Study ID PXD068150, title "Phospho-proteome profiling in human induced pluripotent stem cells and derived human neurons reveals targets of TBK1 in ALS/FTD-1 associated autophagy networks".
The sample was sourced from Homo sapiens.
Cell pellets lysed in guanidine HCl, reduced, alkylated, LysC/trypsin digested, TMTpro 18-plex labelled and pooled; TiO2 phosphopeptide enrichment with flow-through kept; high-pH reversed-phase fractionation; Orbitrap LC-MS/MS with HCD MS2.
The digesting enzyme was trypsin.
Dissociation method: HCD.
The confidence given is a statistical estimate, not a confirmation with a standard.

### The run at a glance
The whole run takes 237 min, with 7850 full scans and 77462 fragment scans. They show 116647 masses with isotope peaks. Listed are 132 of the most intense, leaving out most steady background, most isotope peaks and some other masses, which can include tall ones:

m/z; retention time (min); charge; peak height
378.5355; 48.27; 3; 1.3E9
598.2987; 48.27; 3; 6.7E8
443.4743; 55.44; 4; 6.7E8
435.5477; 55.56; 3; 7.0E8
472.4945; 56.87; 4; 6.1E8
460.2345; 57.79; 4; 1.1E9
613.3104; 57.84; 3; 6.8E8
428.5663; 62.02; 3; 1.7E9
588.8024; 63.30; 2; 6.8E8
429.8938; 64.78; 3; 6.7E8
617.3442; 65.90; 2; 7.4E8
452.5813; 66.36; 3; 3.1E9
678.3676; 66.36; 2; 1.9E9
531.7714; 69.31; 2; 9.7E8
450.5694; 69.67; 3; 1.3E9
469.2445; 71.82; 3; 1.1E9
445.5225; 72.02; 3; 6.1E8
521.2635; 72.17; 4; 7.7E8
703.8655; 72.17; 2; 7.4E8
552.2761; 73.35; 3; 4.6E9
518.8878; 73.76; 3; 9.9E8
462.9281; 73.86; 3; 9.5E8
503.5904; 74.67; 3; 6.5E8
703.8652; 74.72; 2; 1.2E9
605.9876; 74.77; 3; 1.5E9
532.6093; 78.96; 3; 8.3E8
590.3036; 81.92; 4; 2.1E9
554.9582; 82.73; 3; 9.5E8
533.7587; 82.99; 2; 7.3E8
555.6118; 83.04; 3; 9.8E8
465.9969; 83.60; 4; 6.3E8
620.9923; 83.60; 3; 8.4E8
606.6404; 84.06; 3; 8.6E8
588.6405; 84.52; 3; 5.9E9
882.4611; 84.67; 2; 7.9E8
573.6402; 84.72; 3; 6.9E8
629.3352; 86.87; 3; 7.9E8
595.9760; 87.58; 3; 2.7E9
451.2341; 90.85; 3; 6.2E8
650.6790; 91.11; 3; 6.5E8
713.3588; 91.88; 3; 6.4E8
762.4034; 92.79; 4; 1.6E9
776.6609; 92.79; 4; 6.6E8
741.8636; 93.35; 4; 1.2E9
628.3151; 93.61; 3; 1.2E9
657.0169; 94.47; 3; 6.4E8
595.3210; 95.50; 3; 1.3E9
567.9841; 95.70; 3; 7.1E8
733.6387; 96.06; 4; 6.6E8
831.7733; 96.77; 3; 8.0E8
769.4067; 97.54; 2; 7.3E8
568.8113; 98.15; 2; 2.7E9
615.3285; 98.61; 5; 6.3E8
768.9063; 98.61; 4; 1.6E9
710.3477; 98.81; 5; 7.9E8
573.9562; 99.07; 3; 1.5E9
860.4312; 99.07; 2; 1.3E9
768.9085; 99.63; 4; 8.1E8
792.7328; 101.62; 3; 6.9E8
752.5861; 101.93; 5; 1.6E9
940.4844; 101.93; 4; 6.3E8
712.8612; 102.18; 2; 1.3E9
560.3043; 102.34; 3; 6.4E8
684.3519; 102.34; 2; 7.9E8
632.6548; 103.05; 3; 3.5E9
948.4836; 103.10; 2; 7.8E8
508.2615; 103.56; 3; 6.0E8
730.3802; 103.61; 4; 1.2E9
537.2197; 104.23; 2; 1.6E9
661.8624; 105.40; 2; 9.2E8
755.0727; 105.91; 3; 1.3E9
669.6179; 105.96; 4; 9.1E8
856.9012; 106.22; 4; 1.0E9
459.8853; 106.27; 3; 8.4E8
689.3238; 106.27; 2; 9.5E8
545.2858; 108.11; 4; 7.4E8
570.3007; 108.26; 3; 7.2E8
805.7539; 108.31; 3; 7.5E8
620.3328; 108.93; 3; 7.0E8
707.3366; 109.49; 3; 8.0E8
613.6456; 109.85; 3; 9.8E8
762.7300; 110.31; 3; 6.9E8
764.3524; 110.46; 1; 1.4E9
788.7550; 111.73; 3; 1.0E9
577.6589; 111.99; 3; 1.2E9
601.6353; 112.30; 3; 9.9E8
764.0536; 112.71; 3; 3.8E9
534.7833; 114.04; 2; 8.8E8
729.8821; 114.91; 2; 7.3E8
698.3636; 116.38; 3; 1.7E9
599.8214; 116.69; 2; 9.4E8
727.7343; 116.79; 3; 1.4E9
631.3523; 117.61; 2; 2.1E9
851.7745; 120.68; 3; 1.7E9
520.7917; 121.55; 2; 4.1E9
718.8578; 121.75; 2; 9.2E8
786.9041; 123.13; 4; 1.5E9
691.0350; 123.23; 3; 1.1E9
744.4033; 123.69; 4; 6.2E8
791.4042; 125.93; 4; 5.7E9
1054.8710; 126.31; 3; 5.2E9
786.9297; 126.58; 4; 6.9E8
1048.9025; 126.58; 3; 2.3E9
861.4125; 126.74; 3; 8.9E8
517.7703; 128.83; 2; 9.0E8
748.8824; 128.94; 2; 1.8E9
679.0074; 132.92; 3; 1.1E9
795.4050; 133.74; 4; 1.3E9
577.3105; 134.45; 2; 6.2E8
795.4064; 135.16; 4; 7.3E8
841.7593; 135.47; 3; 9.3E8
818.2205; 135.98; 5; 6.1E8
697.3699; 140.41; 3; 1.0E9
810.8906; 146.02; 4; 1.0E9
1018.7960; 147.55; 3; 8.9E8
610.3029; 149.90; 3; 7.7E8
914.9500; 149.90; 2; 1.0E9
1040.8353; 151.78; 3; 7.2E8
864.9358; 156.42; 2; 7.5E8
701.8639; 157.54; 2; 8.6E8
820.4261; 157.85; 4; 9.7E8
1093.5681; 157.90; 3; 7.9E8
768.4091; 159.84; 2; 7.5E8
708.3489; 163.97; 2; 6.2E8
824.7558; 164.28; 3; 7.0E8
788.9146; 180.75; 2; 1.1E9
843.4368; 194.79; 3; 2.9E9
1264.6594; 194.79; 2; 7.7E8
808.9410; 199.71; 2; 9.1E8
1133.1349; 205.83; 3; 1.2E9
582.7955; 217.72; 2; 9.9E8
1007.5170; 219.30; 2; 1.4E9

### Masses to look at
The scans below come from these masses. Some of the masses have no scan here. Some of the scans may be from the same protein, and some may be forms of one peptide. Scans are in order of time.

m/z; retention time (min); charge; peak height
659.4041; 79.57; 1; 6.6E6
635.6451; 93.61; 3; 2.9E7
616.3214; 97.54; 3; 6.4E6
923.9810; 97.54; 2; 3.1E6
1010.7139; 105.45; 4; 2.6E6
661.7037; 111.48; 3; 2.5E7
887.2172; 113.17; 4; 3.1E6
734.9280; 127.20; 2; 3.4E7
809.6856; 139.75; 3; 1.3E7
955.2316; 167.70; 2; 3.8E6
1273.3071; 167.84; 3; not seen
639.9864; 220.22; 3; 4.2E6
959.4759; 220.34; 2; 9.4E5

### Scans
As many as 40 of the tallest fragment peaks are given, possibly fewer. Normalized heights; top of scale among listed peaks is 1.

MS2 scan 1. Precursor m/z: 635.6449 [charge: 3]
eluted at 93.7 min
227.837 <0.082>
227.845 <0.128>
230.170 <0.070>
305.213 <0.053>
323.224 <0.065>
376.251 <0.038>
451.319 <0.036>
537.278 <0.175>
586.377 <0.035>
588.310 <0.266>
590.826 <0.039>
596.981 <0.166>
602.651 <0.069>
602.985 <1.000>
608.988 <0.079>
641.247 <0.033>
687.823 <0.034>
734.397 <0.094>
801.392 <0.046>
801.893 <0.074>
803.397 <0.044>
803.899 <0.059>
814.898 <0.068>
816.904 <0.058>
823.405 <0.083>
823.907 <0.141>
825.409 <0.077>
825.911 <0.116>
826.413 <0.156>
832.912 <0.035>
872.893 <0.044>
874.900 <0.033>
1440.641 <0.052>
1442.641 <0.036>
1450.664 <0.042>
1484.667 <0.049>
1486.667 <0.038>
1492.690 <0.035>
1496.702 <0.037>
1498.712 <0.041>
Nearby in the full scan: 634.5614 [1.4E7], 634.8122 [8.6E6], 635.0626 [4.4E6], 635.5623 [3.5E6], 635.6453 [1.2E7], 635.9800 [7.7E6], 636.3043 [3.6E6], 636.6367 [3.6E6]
Possible peptides: none found

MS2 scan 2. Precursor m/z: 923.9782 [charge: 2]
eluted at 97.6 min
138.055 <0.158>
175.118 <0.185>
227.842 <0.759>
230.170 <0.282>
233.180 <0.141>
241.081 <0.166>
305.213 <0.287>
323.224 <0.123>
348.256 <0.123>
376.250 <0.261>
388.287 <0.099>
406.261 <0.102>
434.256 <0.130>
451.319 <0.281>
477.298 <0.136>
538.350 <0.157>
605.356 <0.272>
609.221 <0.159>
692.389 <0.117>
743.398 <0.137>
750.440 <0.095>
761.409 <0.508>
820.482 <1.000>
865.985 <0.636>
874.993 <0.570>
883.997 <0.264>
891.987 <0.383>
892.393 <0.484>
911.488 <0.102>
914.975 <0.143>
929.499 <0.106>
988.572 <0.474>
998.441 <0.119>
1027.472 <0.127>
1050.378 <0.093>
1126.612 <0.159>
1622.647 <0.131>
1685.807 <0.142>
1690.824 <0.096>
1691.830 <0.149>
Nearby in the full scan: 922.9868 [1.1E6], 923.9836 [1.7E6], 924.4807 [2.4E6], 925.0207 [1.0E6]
Possible peptides:
- (+304.21)-ATQSS(+79.97)PAPGQSK(+304.21): 0.98
From: Histone acetyltransferase p300 (EP300, Q09472)
Assignments: 820.482 y5, 874.993 precursor-H3PO4²⁺, 761.409 b5-H3PO4, 988.572 y7, 305.213 tag ion, 451.319 y1, 605.356 b3, 376.250 b1, 538.350 y2, 914.975 precursor-H2O²⁺, 477.298 b2, 1027.472 b7, 348.256 a1, 692.389 b4, 929.499 b7-H3PO4

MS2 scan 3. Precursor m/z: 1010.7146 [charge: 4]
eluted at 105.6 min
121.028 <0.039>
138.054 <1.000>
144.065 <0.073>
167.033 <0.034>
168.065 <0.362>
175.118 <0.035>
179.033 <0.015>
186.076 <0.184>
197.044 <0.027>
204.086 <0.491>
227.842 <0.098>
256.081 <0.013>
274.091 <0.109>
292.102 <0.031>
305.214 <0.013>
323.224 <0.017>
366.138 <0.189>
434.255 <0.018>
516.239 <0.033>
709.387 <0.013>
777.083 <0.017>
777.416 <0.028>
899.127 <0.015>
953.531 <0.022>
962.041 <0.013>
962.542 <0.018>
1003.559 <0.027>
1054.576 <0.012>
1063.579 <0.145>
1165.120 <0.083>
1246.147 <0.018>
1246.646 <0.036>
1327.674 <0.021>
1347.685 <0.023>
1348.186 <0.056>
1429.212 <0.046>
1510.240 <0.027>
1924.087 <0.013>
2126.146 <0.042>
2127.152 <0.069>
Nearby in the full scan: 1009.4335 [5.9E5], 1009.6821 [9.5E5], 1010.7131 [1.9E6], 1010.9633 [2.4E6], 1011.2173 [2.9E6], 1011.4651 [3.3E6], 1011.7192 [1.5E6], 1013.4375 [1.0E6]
Possible peptides:
- (+304.21)-EIAN(+2116.76)ATAK(+304.21)PEDR: 0.90
From: Neprilysin (MME, P08473)
Assignments: 138.054 ox HexNAc fragment, 204.086 ox HexNAc, 168.065 ox HexNAc-2H2O, 366.138 ox HexHexNAc, 186.076 ox HexNAc-H2O, 1063.579 Y1²⁺, 274.091 ox NeuAc-H2O, 1165.120 Y2²⁺, 144.065 ox HexNAc fragment, 2127.152 Y1 isotope, 2126.146 Y1, 1246.646 Y3²⁺ isotope, 175.118 y1, 516.239 y4, 292.102 ox NeuAc, 777.416 Y2³⁺ isotope, 962.542 Y0²⁺ isotope, 1246.147 Y3²⁺, 434.255 b1, 777.083 Y2³⁺, 962.041 Y0²⁺, 305.214 tag ion, 709.387 Y1³⁺

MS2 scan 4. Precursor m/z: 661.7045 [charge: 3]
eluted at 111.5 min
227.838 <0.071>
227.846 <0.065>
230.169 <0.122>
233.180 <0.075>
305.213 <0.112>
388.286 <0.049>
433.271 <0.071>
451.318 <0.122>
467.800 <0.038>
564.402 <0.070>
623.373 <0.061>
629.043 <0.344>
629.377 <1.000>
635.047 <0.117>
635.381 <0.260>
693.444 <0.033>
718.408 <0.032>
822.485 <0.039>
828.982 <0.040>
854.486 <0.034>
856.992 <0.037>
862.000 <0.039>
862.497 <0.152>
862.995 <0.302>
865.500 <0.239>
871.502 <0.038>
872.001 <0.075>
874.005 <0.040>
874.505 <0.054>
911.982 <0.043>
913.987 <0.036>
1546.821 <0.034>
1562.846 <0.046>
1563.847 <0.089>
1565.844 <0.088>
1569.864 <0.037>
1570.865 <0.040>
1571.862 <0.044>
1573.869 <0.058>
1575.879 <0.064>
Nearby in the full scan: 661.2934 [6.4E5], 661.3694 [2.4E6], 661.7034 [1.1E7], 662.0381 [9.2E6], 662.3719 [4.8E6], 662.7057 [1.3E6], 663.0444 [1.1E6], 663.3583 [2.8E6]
Possible peptides:
- (+304.21)-QK(+304.21)S(+79.97)EEELK(+304.21): 0.99
From: Small kinetochore-associated protein (KNSTRN, Q9Y448)
Assignments: 629.043 precursor-H3PO4³⁺, 451.318 y1, 305.213 tag ion, 433.271 b1, 564.402 y2, 822.485 y4, 467.800 b3-H3PO4²⁺, 693.444 y3

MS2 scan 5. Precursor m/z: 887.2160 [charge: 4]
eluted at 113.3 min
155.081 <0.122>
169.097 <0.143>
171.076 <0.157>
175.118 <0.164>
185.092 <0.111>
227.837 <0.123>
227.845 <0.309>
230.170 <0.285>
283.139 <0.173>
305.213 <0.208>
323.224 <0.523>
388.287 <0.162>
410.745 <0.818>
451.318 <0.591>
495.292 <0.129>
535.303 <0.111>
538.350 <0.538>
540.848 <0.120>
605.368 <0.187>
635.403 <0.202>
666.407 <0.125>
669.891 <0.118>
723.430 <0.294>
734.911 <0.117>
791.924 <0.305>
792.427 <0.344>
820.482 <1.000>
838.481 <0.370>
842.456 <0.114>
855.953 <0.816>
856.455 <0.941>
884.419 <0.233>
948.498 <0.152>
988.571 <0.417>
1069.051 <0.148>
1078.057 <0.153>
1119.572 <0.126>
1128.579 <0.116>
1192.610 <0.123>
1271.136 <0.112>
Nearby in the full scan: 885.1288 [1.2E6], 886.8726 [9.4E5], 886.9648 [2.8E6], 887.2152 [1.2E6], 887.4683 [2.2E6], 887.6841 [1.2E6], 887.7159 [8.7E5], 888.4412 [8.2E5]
Possible peptides:
- (+304.21)-TEIK(+304.21)EEEDQPSTSATQSSPAPGQSK(+304.21) at M+1: 0.85
From: Histone acetyltransferase p300 (EP300, Q09472)
Assignments: 820.482 y5, 856.455 b9²⁺ isotope, 410.745 y5²⁺, 855.953 b9²⁺, 451.318 y1, 538.350 y2, 988.571 y7, 792.427 b8²⁺ isotope, 791.924 b8²⁺, 723.430 y4, 305.213 tag ion, 605.368 b5²⁺, 283.139 internal PGQ, 169.097 internal PA, 1119.572 b15-NH3²⁺, 666.407 y3, 155.081 internal PG, 540.848 b4²⁺, 669.891 b6²⁺, 185.092 internal PS, 535.303 b2

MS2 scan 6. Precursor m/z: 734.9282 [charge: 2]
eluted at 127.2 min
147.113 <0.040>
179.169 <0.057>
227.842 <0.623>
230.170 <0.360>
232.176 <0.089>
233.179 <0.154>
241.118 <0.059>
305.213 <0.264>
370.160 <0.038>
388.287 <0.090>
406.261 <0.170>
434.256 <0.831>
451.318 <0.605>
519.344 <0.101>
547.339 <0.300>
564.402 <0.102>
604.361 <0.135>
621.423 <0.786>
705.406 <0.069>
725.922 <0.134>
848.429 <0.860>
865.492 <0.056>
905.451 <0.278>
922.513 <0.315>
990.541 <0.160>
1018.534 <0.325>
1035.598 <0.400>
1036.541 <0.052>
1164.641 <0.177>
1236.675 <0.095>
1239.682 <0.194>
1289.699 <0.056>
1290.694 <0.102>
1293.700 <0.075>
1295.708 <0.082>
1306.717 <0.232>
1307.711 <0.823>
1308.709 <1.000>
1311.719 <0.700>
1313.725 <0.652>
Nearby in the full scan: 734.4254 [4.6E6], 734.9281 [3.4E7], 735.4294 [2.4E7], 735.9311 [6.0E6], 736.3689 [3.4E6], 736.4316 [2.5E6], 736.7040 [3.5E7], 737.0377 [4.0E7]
Possible peptides:
- (+304.21)-ELGEDGLK(+304.21): 0.99
From: Aldehyde dehydrogenase X, mitochondrial (ALDH1B1, P30837)
Assignments: 848.429 b5, 434.256 b1, 621.423 y3, 451.318 y1, 1035.598 y7, 1018.534 b7, 922.513 y6, 547.339 b2, 905.451 b6, 305.213 tag ion, 406.261 a1, 990.541 a7, 604.361 b3, 725.922 precursor-H2O²⁺, 564.402 y2, 519.344 a2, 865.492 y5

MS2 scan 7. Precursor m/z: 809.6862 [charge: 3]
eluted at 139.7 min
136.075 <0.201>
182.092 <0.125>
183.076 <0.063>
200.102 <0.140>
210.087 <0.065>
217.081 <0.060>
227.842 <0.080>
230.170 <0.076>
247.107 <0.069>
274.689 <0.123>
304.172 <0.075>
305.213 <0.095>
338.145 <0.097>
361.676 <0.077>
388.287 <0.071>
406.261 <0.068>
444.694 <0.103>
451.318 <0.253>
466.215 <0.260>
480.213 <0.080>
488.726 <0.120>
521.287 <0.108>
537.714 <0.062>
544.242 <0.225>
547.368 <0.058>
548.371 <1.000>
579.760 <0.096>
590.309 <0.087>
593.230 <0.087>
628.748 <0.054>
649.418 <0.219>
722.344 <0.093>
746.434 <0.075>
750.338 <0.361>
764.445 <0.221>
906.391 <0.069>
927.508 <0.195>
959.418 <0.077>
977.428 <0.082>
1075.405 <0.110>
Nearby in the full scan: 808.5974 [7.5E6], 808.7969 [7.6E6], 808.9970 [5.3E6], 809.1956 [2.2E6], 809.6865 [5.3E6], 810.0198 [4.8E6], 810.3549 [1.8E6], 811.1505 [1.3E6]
Possible peptides:
- (+304.21)-TDS(+79.97)C(+57.02)SS(+79.97)AQAQYDTPK(+304.21): 0.55
- (+304.21)-TDS(+79.97)C(+57.02)S(+79.97)SAQAQYDTPK(+304.21): 0.25
- (+304.21)-TDSC(+57.02)S(+79.97)S(+79.97)AQAQYDTPK(+304.21): 0.15
From: Discoidin, CUB and LCCL domain-containing protein 2 (DCBLD2, Q96PD2)
Assignments for the leading candidate: 548.371 y2, 750.338 b4-H3PO4, 451.318 y1, 764.445 y4, 649.418 y3, 136.075 immonium Y, 927.508 y5, 200.102 internal AQ, 274.689 y2²⁺, 1075.405 b7-H3PO4, 521.287 b2, 305.213 tag ion, 590.309 b3-H3PO4, 746.434 y4-H2O, 406.261 b1, 217.081 internal DT

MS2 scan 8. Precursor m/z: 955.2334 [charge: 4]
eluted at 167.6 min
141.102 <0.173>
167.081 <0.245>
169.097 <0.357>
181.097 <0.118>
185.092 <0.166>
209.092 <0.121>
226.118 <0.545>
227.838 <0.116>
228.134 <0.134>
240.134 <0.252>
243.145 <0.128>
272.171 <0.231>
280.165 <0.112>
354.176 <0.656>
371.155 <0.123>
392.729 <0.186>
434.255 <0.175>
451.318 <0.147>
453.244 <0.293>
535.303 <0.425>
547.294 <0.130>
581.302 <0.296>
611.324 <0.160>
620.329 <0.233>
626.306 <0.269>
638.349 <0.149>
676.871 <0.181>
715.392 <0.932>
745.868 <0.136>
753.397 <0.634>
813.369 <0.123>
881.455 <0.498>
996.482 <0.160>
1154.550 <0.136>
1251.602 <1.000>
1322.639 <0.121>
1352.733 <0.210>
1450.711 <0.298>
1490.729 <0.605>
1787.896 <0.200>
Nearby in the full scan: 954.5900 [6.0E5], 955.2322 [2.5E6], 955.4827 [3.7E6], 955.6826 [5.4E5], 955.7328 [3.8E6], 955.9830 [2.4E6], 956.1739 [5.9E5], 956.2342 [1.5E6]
Possible peptides:
- (+304.21)-Q(+0.98)T(+79.97)PTPPTTQLPQQVQPSLPAAPSADQPQQQPR: 0.90
From: Histone acetyltransferase p300 (EP300, Q09472)
Assignments: 1251.602 y11, 715.392 b4-H3PO4, 354.176 internal PQQ, 753.397 y6, 1490.729 y14, 226.118 internal PQ, 881.455 y7, 169.097 internal PA, 1450.711 b10, 581.302 internal PQQVQ, 453.244 internal PQQV, 626.306 y11²⁺, 240.134 internal PAA, 167.081 internal PS-H2O, 272.171 y2, 1352.733 b10-H3PO4, 1787.896 y17, 434.255 b1, 141.102 internal PA-CO, 185.092 internal PS, 996.482 y8, 638.349 internal PPTTQL, 745.868 y14²⁺, 1154.550 y10, 228.134 internal QV, 371.155 internal PSAD, 813.369 b4, 1322.639 y12

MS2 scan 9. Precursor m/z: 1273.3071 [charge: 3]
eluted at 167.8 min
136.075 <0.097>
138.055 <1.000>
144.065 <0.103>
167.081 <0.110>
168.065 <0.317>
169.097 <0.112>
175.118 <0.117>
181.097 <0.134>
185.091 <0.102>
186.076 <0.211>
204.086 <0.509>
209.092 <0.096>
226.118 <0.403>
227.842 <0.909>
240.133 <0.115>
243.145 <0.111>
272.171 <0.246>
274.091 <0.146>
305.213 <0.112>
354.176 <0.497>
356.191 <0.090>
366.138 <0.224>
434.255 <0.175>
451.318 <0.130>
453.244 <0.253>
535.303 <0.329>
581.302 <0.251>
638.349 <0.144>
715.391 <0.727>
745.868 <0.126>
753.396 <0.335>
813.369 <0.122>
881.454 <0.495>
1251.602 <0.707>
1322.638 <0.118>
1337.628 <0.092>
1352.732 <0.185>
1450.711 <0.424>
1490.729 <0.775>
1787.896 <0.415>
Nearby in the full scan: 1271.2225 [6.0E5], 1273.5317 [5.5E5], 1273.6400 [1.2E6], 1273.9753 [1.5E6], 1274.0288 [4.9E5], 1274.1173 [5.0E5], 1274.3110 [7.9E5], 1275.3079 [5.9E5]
Same neutral mass as scan 8, in a different charge state and at about the same time. Recurring here: that scan's y2, y6, y7, y11, y12, y14, y14²⁺ and y17.
Possible peptides:
- (+304.21)-Q(+0.98)T(+79.97)PTPPTTQLPQQVQPSLPAAPSADQPQQQPR: 0.90
From: Histone acetyltransferase p300 (EP300, Q09472)
Assignments: 1490.729 y14, 715.391 b4-H3PO4, 1251.602 y11, 354.176 internal PQQ, 881.454 y7, 1450.711 b10, 1787.896 y17, 226.118 internal PQ, 753.396 y6, 453.244 internal PQQV, 581.302 internal PQQVQ, 272.171 y2, 1352.732 b10-H3PO4, 434.255 b1, 638.349 internal PPTTQL, 745.868 y14²⁺, 813.369 b4, 1322.638 y12, 175.118 y1, 240.133 internal PAA, 305.213 tag ion, 169.097 internal PA, 167.081 internal PS-H2O, 185.091 internal PS, 1337.628 b9, 356.191 internal QQV

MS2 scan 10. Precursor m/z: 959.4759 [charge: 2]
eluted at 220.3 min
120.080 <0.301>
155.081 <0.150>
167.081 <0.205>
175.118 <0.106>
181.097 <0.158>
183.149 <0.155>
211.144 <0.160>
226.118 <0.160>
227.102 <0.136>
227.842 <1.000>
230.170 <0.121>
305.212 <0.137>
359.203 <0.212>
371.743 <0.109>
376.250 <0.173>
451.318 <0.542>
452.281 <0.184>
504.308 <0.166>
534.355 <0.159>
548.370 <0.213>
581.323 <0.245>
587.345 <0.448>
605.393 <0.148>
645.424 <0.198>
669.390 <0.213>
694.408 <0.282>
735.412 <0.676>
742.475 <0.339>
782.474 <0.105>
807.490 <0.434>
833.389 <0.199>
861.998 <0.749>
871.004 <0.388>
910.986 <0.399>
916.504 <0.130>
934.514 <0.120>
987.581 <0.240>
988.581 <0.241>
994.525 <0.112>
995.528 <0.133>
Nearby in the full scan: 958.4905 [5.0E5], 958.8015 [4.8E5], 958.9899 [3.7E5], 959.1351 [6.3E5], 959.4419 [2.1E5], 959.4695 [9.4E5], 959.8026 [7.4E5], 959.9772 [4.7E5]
Possible peptides:
- (+304.21)-FELLPT(+79.97)PPLS(+79.97)PSR: 0.98
From: Myc proto-oncogene protein (MYC, P01106) (or a close relative)
Assignments: 735.412 y7-H3PO4, 807.490 b4, 120.080 immonium F, 694.408 b3, 581.323 b2, 988.581 b6-H3PO4 isotope, 987.581 b6-H3PO4, 359.203 y3, 833.389 y7, 452.281 b1, 305.212 tag ion, 175.118 y1

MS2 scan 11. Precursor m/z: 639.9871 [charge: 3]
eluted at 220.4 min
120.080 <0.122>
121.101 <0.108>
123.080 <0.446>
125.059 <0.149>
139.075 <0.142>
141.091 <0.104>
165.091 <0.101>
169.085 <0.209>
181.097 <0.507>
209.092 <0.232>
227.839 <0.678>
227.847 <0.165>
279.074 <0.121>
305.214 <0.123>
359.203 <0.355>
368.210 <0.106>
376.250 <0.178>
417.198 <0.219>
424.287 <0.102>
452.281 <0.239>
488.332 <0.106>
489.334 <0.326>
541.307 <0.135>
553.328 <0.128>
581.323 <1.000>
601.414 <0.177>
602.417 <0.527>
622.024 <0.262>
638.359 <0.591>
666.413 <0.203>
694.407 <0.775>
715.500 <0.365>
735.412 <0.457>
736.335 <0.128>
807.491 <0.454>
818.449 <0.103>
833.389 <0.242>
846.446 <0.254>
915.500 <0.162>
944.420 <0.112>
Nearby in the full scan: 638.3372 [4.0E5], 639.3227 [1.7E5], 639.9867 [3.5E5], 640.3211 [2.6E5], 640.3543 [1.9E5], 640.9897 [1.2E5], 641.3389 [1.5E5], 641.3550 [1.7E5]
Same neutral mass as scan 10, in a different charge state and at about the same time. Recurring here: scan 10's b1, b2, b3, b4, y3 and y7.
Possible peptides:
- (+304.21)-FELLPT(+79.97)PPLS(+79.97)PSR: 0.99
From: Myc proto-oncogene protein (MYC, P01106) (or a close relative)
Assignments: 581.323 b2, 694.407 b3, 638.359 y6-H3PO4, 735.412 y7-H3PO4, 807.491 b4, 359.203 y3, 833.389 y7, 452.281 b1, 417.198 y7²⁺, 666.413 a3, 541.307 y5-H3PO4, 736.335 y6, 553.328 a2, 305.214 tag ion, 120.080 immonium F, 279.074 internal PT(+79.97), 368.210 y7-H3PO4²⁺, 424.287 a1

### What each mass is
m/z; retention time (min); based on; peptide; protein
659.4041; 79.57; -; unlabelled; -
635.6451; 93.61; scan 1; unlabelled; -
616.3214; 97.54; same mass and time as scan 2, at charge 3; (+304.21)-ATQSS(+79.97)PAPGQSK(+304.21); EP300
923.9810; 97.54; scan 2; (+304.21)-ATQSS(+79.97)PAPGQSK(+304.21); EP300
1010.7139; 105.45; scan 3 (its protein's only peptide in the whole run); (+304.21)-EIAN(+2116.76)ATAK(+304.21)PEDR; MME (rests on one peptide)
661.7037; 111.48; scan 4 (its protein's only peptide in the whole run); (+304.21)-QK(+304.21)S(+79.97)EEELK(+304.21); KNSTRN (rests on one peptide)
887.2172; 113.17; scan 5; (+304.21)-TEIK(+304.21)EEEDQPSTSATQSSPAPGQSK(+304.21) at M+1; EP300
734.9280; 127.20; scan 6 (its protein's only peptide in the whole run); (+304.21)-ELGEDGLK(+304.21); ALDH1B1 (rests on one peptide)
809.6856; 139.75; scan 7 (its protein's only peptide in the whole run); (+304.21)-TDS(+79.97)C(+57.02)SS(+79.97)AQAQYDTPK(+304.21) (site uncertain); DCBLD2 (rests on one peptide)
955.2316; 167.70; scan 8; (+304.21)-Q(+0.98)T(+79.97)PTPPTTQLPQQVQPSLPAAPSADQPQQQPR; EP300
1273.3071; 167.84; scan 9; (+304.21)-Q(+0.98)T(+79.97)PTPPTTQLPQQVQPSLPAAPSADQPQQQPR; EP300
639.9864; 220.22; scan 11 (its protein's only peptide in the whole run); (+304.21)-FELLPT(+79.97)PPLS(+79.97)PSR; MYC (or a close relative) (rests on one peptide)
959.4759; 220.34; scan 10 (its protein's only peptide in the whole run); (+304.21)-FELLPT(+79.97)PPLS(+79.97)PSR; MYC (or a close relative) (rests on one peptide)

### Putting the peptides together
- Scans 2, 5, 8 and 9: 3 peptides of Histone acetyltransferase p300 (EP300, Q09472). These scans cover residues 884-915 and 1021-1045 of its 2414 residues.